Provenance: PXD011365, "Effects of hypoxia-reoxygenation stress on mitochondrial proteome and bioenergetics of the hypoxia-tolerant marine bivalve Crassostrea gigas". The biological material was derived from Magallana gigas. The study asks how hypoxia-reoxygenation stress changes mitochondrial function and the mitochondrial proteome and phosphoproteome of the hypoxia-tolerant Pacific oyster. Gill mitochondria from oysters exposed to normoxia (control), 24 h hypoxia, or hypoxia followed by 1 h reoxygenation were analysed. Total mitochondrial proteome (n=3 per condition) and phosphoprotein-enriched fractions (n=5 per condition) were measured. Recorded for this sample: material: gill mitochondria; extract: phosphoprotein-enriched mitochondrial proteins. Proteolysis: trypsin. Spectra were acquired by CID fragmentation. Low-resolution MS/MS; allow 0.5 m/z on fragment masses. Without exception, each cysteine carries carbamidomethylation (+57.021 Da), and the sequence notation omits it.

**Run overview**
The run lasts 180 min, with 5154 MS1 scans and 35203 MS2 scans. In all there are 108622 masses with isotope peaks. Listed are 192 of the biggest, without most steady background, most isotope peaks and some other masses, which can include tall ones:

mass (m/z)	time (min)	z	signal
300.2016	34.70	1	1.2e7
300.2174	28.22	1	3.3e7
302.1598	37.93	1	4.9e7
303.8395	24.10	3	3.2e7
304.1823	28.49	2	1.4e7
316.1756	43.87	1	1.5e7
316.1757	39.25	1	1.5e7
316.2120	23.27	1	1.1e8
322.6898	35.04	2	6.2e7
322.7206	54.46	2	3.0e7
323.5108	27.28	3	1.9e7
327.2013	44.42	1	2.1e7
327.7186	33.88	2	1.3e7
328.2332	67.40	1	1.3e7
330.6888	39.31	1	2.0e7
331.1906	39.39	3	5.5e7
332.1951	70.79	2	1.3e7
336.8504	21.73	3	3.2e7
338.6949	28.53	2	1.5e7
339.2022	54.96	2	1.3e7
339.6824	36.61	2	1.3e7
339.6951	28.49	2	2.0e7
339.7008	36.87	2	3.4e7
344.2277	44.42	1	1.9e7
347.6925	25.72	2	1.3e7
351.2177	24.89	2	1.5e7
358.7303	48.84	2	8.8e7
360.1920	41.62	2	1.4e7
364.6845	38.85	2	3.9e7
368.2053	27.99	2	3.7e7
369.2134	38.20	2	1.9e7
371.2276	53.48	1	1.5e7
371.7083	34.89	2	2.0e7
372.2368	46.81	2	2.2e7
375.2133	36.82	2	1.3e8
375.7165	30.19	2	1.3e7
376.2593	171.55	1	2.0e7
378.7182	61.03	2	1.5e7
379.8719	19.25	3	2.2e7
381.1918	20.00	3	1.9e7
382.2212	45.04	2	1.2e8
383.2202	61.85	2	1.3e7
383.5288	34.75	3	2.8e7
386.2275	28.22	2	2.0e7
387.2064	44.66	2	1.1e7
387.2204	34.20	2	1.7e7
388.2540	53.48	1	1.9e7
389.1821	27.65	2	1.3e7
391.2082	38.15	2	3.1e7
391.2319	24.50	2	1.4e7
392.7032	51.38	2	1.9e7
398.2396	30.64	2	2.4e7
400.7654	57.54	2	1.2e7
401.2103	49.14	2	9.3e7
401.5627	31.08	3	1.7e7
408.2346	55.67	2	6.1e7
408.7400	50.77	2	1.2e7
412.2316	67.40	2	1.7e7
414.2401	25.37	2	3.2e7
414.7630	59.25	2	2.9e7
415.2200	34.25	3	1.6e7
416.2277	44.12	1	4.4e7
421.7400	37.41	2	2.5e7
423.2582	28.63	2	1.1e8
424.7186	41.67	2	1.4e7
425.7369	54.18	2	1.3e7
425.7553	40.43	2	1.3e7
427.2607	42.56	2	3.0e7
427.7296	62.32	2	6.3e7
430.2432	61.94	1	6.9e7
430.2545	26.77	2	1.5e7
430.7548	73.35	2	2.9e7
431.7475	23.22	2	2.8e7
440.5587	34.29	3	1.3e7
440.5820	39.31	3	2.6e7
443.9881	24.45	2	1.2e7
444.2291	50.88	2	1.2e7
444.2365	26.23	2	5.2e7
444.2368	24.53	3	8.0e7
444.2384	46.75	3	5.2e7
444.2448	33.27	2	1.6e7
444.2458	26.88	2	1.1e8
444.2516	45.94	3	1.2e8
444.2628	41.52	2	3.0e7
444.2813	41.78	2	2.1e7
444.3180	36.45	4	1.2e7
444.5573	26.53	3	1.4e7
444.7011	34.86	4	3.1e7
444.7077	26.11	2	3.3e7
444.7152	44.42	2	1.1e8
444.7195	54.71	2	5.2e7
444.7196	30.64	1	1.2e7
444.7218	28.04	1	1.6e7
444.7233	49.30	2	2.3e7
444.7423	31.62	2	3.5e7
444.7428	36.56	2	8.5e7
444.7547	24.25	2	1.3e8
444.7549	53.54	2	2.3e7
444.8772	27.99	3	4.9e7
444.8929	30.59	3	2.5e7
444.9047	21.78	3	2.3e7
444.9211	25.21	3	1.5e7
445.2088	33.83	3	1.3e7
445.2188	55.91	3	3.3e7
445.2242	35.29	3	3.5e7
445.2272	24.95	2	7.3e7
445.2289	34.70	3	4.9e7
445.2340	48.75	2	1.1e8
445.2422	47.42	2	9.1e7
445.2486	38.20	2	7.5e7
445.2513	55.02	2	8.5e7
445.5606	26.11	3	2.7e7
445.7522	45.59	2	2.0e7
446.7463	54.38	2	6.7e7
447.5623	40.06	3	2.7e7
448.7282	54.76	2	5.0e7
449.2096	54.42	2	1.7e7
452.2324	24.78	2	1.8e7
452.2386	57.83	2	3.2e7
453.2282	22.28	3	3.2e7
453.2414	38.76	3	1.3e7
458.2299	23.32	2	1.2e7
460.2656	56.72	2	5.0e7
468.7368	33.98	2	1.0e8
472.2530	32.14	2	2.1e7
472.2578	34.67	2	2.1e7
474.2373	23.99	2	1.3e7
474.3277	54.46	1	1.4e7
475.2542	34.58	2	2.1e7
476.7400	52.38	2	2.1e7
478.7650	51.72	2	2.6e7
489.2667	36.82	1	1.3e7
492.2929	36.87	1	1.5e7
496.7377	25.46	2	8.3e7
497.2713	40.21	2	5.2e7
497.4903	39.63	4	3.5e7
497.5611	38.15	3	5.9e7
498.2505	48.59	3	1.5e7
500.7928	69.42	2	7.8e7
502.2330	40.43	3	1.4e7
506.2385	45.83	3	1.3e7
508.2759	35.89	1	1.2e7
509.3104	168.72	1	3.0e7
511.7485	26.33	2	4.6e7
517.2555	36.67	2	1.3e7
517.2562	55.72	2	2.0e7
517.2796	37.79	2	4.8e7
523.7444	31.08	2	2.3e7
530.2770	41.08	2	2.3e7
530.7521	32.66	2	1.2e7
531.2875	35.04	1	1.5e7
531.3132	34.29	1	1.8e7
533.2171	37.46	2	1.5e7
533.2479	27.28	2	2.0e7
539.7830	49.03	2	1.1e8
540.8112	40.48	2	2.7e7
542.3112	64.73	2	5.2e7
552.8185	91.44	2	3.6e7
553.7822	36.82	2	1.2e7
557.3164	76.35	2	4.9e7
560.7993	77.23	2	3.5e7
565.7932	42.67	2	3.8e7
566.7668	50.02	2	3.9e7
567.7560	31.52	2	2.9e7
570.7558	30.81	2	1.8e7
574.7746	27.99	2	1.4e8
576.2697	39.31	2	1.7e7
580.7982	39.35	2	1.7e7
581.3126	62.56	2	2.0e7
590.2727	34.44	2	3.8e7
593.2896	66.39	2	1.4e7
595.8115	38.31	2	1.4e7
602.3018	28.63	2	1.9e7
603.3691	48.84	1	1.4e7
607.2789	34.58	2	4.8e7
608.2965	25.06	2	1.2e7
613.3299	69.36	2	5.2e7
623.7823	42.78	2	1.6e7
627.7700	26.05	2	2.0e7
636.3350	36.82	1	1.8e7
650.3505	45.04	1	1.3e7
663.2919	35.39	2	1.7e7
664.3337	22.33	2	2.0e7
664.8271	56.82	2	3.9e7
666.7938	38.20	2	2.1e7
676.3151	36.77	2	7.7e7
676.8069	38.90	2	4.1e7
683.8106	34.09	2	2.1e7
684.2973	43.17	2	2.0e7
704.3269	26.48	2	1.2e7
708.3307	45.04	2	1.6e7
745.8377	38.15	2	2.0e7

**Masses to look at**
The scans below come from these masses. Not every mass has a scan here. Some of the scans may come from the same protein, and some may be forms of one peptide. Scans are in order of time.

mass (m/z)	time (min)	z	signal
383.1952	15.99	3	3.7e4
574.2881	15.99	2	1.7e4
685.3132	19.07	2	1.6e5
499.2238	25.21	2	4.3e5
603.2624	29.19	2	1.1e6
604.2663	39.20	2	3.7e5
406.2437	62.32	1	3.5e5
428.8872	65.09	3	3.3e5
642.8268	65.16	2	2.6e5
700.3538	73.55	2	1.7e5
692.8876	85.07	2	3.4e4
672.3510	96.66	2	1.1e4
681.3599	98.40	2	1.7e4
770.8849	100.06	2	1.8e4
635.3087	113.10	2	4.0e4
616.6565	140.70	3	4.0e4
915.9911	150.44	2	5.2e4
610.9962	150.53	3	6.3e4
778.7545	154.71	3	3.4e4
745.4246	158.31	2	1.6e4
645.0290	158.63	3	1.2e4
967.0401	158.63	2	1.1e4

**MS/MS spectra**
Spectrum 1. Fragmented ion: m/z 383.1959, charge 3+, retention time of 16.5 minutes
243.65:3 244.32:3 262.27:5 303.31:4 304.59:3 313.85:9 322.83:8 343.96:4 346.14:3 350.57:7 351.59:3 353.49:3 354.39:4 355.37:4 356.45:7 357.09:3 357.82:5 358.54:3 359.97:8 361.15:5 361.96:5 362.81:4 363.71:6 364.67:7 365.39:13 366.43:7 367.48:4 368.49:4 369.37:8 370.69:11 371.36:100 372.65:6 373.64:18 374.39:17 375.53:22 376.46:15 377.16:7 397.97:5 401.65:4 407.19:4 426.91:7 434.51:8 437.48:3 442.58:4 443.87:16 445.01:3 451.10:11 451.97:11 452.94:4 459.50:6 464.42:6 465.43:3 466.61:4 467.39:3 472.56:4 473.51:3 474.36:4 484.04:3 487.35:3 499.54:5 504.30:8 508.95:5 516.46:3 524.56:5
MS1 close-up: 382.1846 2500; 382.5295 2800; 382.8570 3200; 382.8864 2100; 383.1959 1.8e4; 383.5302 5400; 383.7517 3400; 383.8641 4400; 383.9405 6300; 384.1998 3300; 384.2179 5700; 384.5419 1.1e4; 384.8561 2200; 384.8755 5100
Assignment: SRPDSTELSR [90%]
From: Uncharacterized protein yfeX (CGI_10018053, K1RBF6, Magallana gigas)
Annotation:
- b8(2+) or y8-H2O(2+), 443.87
- b6-H2O(2+), 313.85
- y4, 504.30
- b6(2+), 322.83

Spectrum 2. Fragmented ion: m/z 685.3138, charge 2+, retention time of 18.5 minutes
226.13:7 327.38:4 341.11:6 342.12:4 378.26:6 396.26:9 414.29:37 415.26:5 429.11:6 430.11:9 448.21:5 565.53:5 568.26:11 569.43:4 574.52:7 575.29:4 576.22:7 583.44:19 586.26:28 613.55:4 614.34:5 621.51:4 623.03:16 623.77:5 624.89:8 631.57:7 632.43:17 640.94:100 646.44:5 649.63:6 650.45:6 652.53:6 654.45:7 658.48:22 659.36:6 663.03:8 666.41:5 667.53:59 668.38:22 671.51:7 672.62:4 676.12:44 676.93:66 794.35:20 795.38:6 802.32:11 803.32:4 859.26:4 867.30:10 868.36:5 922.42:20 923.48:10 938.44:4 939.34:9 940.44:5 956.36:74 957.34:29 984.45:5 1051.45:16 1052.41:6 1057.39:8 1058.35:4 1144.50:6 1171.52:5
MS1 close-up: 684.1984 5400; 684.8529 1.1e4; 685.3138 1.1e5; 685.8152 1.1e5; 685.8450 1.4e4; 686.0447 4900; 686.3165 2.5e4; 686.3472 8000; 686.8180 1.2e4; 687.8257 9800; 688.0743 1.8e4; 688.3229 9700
Assignment: KPSTPGPEQENDA [99%]
From: Uncharacterized protein (A0A8W8JFQ5, Magallana gigas)
Annotation:
- b12(2+), 640.94
- y9, 956.36
- prec-H2O(2+), 676.12
- b4, 414.29
- y9 13C, 957.34
- b8, 794.35
- b9, 922.42
- b11(2+), 583.44
- b10, 1051.45
- b6, 568.26
- y7, 802.32
- b9 13C, 923.48
- b4-H2O, 396.26
- y4-H2O, 430.11
- y9-NH3, 939.34
- y10, 1057.39
- y5, 576.22
- b2, 226.13
- y11, 1144.50
- b8 13C, 795.38
- b10 13C, 1052.41
- y4, 448.21
- y9-NH3 13C, 940.44
- b4 13C, 415.26
- y7 13C, 803.32
- b6 13C, 569.43
- y8, 859.26
- y10 13C, 1058.35
- y9-H2O, 938.44

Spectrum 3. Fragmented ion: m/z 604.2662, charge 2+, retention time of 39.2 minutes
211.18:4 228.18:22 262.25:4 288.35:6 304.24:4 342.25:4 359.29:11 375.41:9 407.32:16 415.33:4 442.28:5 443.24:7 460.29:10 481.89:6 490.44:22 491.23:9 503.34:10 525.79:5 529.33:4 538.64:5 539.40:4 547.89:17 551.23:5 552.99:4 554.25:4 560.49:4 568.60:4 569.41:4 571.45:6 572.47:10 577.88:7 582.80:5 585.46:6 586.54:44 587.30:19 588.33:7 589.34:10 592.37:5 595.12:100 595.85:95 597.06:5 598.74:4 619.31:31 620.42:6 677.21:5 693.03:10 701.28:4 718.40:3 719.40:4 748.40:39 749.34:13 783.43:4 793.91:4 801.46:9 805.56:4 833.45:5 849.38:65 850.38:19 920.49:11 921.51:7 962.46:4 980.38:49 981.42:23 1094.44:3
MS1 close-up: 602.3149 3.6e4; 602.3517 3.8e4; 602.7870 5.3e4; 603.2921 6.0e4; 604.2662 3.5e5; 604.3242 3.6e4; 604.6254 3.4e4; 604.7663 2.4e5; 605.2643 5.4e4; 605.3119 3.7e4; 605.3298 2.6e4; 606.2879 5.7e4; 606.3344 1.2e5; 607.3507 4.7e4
Assignment: LNMTEEDAER [99%]
From: Eukaryotic translation initiation factor 3 subunit E (CGI_10021270, K1RAU8, Magallana gigas)
Annotation:
- prec-H2O(2+), 595.12
- y7, 849.38
- y8, 980.38
- y6, 748.40
- y5, 619.31
- y8 13C, 981.42
- b2, 228.18
- y7 13C, 850.38
- y9(2+), 547.89
- y6 13C, 749.34
- b3, 359.29
- b4, 460.29
- b5, 589.34
- y3, 375.41
- b4-NH3, 443.24
- b5-H2O, 571.45
- y5 13C, 620.42
- b7, 833.45
- b4-H2O, 442.28
- b6-NH3, 701.28
- y2, 304.24
- y8-H2O, 962.46
- b2-NH3, 211.18
- b3-NH3, 342.25
- b6, 718.40
- y9, 1094.44

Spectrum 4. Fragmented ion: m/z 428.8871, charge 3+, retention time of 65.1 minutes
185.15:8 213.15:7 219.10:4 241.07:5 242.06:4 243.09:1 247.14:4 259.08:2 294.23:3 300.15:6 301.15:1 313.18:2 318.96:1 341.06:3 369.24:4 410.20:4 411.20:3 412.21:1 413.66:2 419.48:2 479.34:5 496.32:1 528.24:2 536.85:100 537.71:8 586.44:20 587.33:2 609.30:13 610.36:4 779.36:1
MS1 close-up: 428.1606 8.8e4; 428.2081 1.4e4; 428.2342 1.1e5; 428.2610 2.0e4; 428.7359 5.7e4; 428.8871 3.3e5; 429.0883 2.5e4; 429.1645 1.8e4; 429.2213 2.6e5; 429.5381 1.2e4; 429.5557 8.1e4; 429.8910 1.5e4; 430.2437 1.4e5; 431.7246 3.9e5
Assignment: IVDGSKFDEFK [99%]
From: methylcrotonoyl-CoA carboxylase (A0A8W8P480, Magallana gigas)
Annotation:
- y9(2+), 536.85
- y10(2+), 586.44
- a2, 185.15
- b2, 213.15
- a3, 300.15
- y8(2+), 479.34
- y2, 294.23

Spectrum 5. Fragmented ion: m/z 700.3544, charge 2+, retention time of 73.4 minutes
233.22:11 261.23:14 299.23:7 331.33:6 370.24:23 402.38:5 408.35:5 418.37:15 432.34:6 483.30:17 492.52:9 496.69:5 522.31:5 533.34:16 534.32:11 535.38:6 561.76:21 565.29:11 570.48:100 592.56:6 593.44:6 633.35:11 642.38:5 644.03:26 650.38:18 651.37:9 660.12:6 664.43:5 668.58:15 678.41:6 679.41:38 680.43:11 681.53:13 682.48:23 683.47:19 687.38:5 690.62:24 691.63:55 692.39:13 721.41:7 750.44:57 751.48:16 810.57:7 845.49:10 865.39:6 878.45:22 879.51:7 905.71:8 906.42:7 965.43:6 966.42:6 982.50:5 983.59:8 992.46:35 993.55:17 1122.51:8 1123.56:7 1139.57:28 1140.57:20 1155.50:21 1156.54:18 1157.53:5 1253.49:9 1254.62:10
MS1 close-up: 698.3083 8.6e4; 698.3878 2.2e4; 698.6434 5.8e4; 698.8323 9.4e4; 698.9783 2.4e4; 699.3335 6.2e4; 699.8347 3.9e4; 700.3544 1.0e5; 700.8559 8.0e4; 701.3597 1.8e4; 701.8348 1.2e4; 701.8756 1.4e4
Assignment: IFFNQANM(ox)SALK [99%]
From: methylcrotonoyl-CoA carboxylase (A0A8W8P480, Magallana gigas)
Annotation:
- y10(2+), 570.48
- y7, 750.44
- prec-H2O(2+), 691.63
- y6, 679.41
- y9, 992.46
- y10, 1139.57
- y11(2+), 644.03
- y8, 878.45
- b10, 1140.57
- b5, 650.38
- y9 13C, 993.55
- y7 13C, 751.48
- y4, 418.37
- b2, 261.23
- b5-NH3, 633.35
- y5, 565.29
- a2, 233.22
- y6 13C, 680.43
- b5 13C, 651.37
- y8 13C, 879.51
- b6, 721.41
- b8-NH3, 965.43
- y3, 331.33
- b4, 522.31
- b3, 408.35
- b8, 982.50

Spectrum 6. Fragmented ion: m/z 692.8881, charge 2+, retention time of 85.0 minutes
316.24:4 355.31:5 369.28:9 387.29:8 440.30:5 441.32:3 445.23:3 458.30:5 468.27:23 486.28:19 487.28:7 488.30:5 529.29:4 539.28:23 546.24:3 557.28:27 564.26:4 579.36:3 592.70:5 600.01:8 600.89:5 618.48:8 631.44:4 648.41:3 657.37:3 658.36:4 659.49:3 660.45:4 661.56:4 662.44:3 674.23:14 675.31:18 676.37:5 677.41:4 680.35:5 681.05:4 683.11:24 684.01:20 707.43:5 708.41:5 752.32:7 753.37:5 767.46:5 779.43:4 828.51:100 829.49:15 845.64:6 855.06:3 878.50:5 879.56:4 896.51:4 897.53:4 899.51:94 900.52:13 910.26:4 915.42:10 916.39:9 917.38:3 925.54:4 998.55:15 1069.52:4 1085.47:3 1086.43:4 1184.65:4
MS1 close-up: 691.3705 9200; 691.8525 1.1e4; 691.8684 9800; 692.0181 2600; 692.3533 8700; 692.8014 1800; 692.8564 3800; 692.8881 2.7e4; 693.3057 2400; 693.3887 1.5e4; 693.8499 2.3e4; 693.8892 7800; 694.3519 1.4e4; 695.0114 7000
Assignment: SLDAVAPIGTAIEK [99%]
From: methylcrotonoyl-CoA carboxylase (A0A8W8P480, Magallana gigas)
Annotation:
- y8, 828.51
- y9, 899.51
- b6, 557.28
- b6-H2O, 539.28
- b5-H2O, 468.27
- b5, 486.28
- y8 13C, 829.49
- y10, 998.55
- y9 13C, 900.52
- b4-H2O, 369.28
- b4, 387.29
- y6, 618.48
- b5 13C, 487.28
- a5, 458.30
- b8, 767.46
- y12, 1184.65
- a6, 529.29
- b3, 316.24
- a10, 897.53
- b10, 925.54

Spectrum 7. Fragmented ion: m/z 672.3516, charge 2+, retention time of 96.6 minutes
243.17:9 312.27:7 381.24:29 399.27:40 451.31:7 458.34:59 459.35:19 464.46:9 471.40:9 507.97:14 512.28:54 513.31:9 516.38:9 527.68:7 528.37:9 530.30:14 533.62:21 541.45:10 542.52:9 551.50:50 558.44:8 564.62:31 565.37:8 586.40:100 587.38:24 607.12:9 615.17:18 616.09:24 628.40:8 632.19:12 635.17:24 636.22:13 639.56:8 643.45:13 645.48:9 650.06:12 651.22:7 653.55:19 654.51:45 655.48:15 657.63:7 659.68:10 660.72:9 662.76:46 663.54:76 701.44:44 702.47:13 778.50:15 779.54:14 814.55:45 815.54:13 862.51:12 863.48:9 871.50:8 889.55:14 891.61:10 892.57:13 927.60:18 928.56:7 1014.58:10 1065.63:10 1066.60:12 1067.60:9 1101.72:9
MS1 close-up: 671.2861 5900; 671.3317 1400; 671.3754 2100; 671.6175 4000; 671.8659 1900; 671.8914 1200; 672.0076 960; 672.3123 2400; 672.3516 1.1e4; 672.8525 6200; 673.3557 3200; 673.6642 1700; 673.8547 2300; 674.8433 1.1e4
Assignment: no peptide assigned

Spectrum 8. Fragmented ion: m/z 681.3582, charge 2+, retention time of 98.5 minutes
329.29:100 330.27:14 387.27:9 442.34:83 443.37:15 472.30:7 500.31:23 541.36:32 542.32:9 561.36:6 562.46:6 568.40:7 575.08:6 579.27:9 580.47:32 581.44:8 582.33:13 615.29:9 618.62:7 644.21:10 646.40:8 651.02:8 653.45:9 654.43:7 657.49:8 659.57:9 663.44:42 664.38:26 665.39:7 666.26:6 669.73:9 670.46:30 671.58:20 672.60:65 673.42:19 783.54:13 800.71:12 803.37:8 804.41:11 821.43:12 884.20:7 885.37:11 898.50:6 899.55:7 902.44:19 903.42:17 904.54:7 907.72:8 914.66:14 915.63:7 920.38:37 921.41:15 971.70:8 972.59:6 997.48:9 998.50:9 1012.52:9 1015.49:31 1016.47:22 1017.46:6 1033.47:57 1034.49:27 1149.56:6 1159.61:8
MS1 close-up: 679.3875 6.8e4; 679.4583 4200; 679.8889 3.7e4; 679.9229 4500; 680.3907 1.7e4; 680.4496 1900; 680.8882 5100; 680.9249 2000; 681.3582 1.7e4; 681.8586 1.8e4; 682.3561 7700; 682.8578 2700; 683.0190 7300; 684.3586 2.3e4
Assignment: TTFNDLEVLPGR [99%]
From: Solute-binding protein family 3/N-terminal domain-containing protein (A0A8W8M596, Magallana gigas)
Annotation:
- y3, 329.29
- y4, 442.34
- prec-H2O(2+), 672.60
- b9, 1033.47
- b8, 920.38
- y5, 541.36
- y10(2+), 580.47
- b9-H2O, 1015.49
- y6, 670.46
- b9 13C, 1034.49
- b9-H2O 13C, 1016.47
- b8-H2O, 902.44
- b8 13C, 921.41
- y4 13C, 443.37
- y7, 783.54
- b7, 821.43
- b7-NH3, 804.41
- y6-NH3, 653.45
- b5, 579.27
- y9, 1012.52
- y5 13C, 542.32
- y10, 1159.61
- b7-H2O, 803.37
- b5-H2O, 561.36
- y8, 898.50

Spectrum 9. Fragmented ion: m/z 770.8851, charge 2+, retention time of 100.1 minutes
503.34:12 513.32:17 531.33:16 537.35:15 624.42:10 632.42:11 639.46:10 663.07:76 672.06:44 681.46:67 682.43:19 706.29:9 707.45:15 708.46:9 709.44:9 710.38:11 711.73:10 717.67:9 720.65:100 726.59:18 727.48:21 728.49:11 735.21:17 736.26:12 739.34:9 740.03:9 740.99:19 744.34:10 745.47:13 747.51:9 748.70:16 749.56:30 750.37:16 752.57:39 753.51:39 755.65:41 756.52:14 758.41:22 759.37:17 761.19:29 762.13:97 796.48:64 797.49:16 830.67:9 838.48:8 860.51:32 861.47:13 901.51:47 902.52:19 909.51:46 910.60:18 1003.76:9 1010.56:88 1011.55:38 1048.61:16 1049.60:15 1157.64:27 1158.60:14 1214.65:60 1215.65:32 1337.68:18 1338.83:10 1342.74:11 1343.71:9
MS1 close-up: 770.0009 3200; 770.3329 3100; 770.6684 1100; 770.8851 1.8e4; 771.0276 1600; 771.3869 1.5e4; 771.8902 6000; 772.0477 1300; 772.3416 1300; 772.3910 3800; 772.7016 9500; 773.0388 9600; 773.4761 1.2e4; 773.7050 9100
Assignment: TPQGFTLDGSSFVGK [99%]
From: Vacuolar protein sorting-associated protein 13C (CGI_10026852, K1QCU7, Magallana gigas)
Annotation:
- y14(2+), 720.65
- prec-H2O(2+), 762.13
- y10, 1010.56
- y7, 681.46
- y8, 796.48
- y12, 1214.65
- y9, 909.51
- y13(2+), 672.06
- y10 13C, 1011.55
- y12 13C, 1215.65
- b8, 860.51
- y11, 1157.64
- b7-H2O, 727.48
- y7 13C, 682.43
- y9 13C, 910.60
- b13, 1337.68
- b5-H2O, 513.32
- b5, 531.33
- y8 13C, 797.49
- y5, 537.35
- y11 13C, 1158.60
- b7, 745.47
- b8 13C, 861.47
- a5, 503.34
- b6, 632.42
- b7-H2O 13C, 728.49
- y13, 1342.74
- b13 13C, 1338.83
- y6, 624.42
- y13 13C, 1343.71

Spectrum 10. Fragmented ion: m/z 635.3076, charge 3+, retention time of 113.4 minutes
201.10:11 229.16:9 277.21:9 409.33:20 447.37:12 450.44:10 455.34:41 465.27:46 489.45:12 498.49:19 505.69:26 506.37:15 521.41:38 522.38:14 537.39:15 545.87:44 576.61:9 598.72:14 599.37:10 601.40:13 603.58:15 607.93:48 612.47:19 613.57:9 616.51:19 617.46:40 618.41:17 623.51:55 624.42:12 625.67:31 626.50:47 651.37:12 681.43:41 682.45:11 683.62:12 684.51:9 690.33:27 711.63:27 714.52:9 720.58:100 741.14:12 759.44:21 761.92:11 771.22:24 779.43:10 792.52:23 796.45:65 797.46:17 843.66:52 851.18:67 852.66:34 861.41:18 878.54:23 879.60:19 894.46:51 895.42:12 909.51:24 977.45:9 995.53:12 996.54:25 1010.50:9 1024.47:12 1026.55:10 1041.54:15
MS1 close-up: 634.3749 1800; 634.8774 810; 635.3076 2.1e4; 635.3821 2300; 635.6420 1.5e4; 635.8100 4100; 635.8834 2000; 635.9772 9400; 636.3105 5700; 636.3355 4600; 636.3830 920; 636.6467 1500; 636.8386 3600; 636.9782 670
Compared with scan 9, the neutral mass is about 363.15 Da heavier. Shared peaks include scan 9's y5, y6, y7, y8, y9, y10 and y14(2+). Shifted by that mass: scan 9's b5 to 894.46 (b8 here), b6 to 995.53 (b9 here).
Assignment: AEYTPQGFTLDGSSFVGK [99%]
From: Vacuolar protein sorting-associated protein 13C (CGI_10026852, K1QCU7, Magallana gigas)
Annotation:
- y14(2+), 720.58
- b16(2+), 851.18
- y8, 796.45
- b8, 894.46
- y12(2+), 607.93
- b4, 465.27
- b10-H2O(2+), 545.87
- y9(2+), 455.34
- y7, 681.43
- y16(2+), 852.66
- b6, 690.33
- y15(2+), 771.22
- y9, 909.51
- b15-H2O(2+), 792.52
- b11(2+), 612.47
- b9(2+), 498.49
- y8 13C, 797.46
- y5, 537.39
- b8 13C, 895.42
- b9-H2O(2+), 489.45
- b9, 995.53
- y6, 624.42
- b2, 201.10
- y7 13C, 682.45
- y4, 450.44
- y8-NH3, 779.43
- b9-H2O, 977.45
- y10, 1010.50

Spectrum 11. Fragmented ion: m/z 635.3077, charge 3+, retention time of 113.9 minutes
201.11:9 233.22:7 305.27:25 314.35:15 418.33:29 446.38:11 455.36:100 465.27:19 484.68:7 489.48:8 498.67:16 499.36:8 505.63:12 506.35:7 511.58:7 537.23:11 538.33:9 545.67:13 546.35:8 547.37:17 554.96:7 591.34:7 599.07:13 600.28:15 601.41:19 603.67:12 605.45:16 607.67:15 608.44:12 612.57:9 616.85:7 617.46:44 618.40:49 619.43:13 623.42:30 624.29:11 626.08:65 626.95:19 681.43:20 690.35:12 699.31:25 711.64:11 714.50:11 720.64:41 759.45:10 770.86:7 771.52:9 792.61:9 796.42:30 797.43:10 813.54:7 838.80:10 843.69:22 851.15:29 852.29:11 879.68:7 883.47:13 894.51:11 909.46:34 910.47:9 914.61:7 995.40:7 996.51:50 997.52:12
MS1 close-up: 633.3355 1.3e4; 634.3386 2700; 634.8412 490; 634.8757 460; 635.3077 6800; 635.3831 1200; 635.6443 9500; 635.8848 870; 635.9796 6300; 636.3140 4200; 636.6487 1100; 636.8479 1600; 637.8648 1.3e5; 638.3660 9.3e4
The same precursor as scan 10. The peaks in common include that scan's b16(2+), y5, y7, y8, y9, y9(2+), y14(2+) and y15(2+).
Assignment: AEYTPQGFTLDGSSFVGK [99%]
From: Vacuolar protein sorting-associated protein 13C (CGI_10026852, K1QCU7, Magallana gigas)
Annotation:
- y9(2+), 455.36
- y14(2+), 720.64
- y9, 909.46
- y8, 796.42
- b16(2+), 851.15
- y7, 681.43
- b4, 465.27
- b9(2+), 498.67
- b6, 690.35
- b8, 894.51
- y5, 537.23
- y8 13C, 797.43
- y9 13C, 910.47
- b15-H2O(2+), 792.61
- b11(2+), 612.57
- b2, 201.11
- b9-H2O(2+), 489.48
- b10(2+), 554.96
- b9, 995.40
- y15(2+), 770.86
- b17(2+), 879.68
- b4(2+), 233.22

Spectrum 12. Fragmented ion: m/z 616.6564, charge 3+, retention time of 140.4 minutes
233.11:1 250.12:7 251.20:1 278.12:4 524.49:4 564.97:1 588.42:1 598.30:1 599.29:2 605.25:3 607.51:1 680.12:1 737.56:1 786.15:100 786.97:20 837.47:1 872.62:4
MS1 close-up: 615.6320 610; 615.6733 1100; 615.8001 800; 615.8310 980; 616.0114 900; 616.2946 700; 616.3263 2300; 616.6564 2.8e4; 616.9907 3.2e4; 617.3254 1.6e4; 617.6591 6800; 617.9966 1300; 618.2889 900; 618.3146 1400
Assignment: ISVM(ox)GGEQ(deam)AASVLAQITR [45%]; else ISVM(ox)GGEQAASVLAQ(deam)ITR [5%]; else none of these [50%]
From: methylcrotonoyl-CoA carboxylase (A0A8W8P480, Magallana gigas), if the peptide is right
Annotation for the leading candidate:
- y4-H2O(2+), 250.12
- b11(2+), 524.49

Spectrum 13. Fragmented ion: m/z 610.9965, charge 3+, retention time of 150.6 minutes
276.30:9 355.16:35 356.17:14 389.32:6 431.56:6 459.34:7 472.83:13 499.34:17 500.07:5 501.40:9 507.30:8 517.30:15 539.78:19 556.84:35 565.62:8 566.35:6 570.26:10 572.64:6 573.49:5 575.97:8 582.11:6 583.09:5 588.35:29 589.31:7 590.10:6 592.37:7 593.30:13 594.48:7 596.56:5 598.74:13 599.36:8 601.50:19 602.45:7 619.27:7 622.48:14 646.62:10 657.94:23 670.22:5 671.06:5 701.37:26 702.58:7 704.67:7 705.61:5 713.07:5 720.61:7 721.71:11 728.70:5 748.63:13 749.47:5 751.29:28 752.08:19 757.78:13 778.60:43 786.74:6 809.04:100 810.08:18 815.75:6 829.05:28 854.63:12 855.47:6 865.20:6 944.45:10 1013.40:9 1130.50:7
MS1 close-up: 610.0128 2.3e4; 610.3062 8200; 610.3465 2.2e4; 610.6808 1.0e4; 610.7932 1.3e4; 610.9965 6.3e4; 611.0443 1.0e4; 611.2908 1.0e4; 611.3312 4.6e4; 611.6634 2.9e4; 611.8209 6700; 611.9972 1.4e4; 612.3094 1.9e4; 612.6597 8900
Assignment: ISVMGGEQAASVLAQITR [90%]
From: methylcrotonoyl-CoA carboxylase (A0A8W8P480, Magallana gigas)
Annotation:
- b16(2+), 778.60
- b12-H2O(2+), 556.84
- y5, 588.35
- b17(2+), 829.05
- y6, 701.37
- b14(2+), 657.94
- y4-H2O, 499.34
- y4, 517.30
- b13(2+), 622.48
- b10(2+), 472.83
- b15(2+), 721.71
- y5-H2O or y11-H2O(2+), 570.26
- b10, 944.45
- y2, 276.30
- b11-H2O, 1013.40
- y5 13C, 589.31
- b12, 1130.50
- y3, 389.32

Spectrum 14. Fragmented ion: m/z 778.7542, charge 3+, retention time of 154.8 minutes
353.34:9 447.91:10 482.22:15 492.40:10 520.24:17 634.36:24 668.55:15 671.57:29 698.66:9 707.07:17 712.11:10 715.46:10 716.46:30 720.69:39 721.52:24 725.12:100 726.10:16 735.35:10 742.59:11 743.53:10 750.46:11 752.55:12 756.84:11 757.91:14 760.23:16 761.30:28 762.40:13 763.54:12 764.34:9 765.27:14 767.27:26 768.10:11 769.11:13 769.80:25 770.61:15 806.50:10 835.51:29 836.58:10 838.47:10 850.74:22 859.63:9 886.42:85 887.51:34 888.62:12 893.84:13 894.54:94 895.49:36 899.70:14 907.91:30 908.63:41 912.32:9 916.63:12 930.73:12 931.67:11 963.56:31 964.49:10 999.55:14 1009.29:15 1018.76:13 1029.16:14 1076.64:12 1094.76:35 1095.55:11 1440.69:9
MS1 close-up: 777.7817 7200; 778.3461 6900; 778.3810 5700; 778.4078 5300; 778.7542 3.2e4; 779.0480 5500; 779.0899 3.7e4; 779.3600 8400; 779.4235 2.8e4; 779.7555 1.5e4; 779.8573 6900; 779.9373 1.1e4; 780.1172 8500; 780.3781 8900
Assignment: LWGYPVGILGNNGVLFSESALK [90%]
From: methylcrotonoyl-CoA carboxylase (A0A8W8P480, Magallana gigas)
Annotation:
- y14(2+), 725.12
- y8, 894.54
- b8, 886.42
- b14(2+), 720.69
- y8 13C, 895.49
- b21(2+), 1094.76
- b8 13C, 887.51
- y18(2+), 907.91
- b6, 716.46
- b13(2+), 671.57
- y6, 634.36
- b4, 520.24
- y13(2+), 668.55
- b20-H2O(2+), 1029.16
- b9, 999.55
- b14-H2O(2+), 712.11
- y8(2+), 447.91
- b14, 1440.69
- y17(2+), 859.63

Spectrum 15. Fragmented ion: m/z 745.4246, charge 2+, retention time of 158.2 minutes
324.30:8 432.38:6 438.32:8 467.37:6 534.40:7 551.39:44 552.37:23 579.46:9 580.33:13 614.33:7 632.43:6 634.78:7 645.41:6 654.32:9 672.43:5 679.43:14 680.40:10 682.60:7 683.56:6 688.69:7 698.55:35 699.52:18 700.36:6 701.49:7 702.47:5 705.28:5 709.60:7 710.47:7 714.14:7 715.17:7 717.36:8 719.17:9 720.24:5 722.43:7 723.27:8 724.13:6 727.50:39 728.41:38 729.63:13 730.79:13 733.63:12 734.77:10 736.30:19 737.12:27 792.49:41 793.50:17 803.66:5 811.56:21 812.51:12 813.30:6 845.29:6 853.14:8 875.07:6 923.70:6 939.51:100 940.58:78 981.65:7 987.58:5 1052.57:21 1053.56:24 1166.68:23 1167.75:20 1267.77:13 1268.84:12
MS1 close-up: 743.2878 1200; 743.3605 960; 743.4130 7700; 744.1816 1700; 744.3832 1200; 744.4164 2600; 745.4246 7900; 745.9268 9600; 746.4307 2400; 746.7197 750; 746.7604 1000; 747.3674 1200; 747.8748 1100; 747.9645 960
Assignment: NIPLIFLQNITGF [99%]
From: methylcrotonoyl-CoA carboxylase (A0A8W8P480, Magallana gigas)
Annotation:
- y8, 939.51
- b5 or y5, 551.39
- y7, 792.49
- b6, 698.55
- b9, 1053.56
- b10, 1166.68
- b7, 811.56
- y9, 1052.57
- b10 13C, 1167.75
- prec-H2O(2+), 736.30
- b6 13C, 699.52
- y6, 679.43
- b11, 1267.77
- b7 13C, 812.51
- b11 13C, 1268.84
- y3, 324.30
- b4, 438.32
- b5-NH3, 534.40

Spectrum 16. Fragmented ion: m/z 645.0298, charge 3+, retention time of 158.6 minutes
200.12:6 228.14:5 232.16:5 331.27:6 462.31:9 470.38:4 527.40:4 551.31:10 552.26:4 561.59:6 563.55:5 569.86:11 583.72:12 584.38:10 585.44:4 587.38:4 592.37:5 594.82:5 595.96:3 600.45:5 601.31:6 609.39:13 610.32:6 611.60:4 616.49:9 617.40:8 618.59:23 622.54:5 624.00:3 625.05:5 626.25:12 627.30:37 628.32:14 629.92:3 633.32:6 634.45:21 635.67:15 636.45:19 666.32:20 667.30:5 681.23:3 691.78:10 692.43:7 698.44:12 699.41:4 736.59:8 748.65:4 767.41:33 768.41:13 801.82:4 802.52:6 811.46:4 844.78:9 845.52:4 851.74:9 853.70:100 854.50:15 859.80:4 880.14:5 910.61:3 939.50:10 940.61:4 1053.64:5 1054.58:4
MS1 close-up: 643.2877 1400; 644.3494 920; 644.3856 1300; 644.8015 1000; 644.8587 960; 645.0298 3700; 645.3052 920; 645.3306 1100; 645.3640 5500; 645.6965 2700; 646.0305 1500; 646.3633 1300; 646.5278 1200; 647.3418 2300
Compared with scan 15, the neutral mass is about 443.23 Da heavier. The peaks in common include scan 15's b6, b7 and b9. Moved by the same mass: scan 15's y3 to 767.41 (y7 here).
Assignment: NIPLIFLQNITGFMVGR [99%]
From: methylcrotonoyl-CoA carboxylase (A0A8W8P480, Magallana gigas)
Annotation:
- y15(2+), 853.70
- y7, 767.41
- y11(2+), 618.59
- b11(2+), 634.45
- y6, 666.32
- y7 13C, 768.41
- y5, 609.39
- b10(2+), 583.72
- b6, 698.44
- b8, 939.50
- y12(2+), 691.78
- b5, 551.31
- b15(2+), 851.74
- y4, 462.31
- b13(2+), 736.59
- y5 13C, 610.32
- a2, 200.12
- y3, 331.27
- b2, 228.14
- y6 13C, 667.30
- b9, 1053.64
- y2, 232.16
- y13(2+), 748.65
- b6 13C, 699.41
- b9(2+), 527.40
- b8 13C, 940.61
- b8(2+), 470.38
- b5 13C, 552.26
- b9 13C, 1054.58
- b7, 811.46

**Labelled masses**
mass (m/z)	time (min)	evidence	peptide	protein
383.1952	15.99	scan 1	SRPDSTELSR	Uncharacterized protein yfeX (K1RBF6)
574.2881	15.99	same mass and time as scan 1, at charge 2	SRPDSTELSR	Uncharacterized protein yfeX (K1RBF6)
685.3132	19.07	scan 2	KPSTPGPEQENDA	Uncharacterized protein (A0A8W8JFQ5)
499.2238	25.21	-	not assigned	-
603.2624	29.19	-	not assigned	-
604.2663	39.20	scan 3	LNMTEEDAER	Eukaryotic translation initiation factor 3 subunit E (K1RAU8)
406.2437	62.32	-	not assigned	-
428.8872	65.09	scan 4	IVDGSKFDEFK	methylcrotonoyl-CoA carboxylase (A0A8W8P480)
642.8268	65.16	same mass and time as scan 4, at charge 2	IVDGSKFDEFK	methylcrotonoyl-CoA carboxylase (A0A8W8P480)
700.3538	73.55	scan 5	IFFNQANM(ox)SALK	methylcrotonoyl-CoA carboxylase (A0A8W8P480)
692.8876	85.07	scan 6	SLDAVAPIGTAIEK	methylcrotonoyl-CoA carboxylase (A0A8W8P480)
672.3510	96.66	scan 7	not assigned	-
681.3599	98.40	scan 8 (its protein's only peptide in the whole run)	TTFNDLEVLPGR	Solute-binding protein family 3/N-terminal domain-containing protein (A0A8W8M596) (rests on one peptide)
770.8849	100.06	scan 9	TPQGFTLDGSSFVGK	Vacuolar protein sorting-associated protein 13C (K1QCU7)
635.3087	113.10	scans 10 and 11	AEYTPQGFTLDGSSFVGK	Vacuolar protein sorting-associated protein 13C (K1QCU7)
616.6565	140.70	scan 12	ISVM(ox)GGEQ(deam)AASVLAQITR (only a guess)	methylcrotonoyl-CoA carboxylase (A0A8W8P480), if the peptide is right
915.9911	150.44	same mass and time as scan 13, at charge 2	ISVMGGEQAASVLAQITR	methylcrotonoyl-CoA carboxylase (A0A8W8P480)
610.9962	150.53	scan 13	ISVMGGEQAASVLAQITR	methylcrotonoyl-CoA carboxylase (A0A8W8P480)
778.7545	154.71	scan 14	LWGYPVGILGNNGVLFSESALK	methylcrotonoyl-CoA carboxylase (A0A8W8P480)
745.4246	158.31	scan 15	NIPLIFLQNITGF	methylcrotonoyl-CoA carboxylase (A0A8W8P480)
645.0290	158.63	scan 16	NIPLIFLQNITGFMVGR	methylcrotonoyl-CoA carboxylase (A0A8W8P480)
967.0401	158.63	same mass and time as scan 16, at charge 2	NIPLIFLQNITGFMVGR	methylcrotonoyl-CoA carboxylase (A0A8W8P480)

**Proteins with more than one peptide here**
- Scans 4, 5, 6, 13, 14, 15 and 16: 7 peptides of methylcrotonoyl-CoA carboxylase (A0A8W8P480, Magallana gigas). These scans cover residues 23-36, 192-203, 336-346, 360-381, 393-409 and 468-485 of its 561 residues. Scan 12 may belong here too.
- Scans 9, 10 and 11: 2 peptides of Vacuolar protein sorting-associated protein 13C (CGI_10026852, K1QCU7, Magallana gigas). These scans cover residues 156-173 of its 900 residues.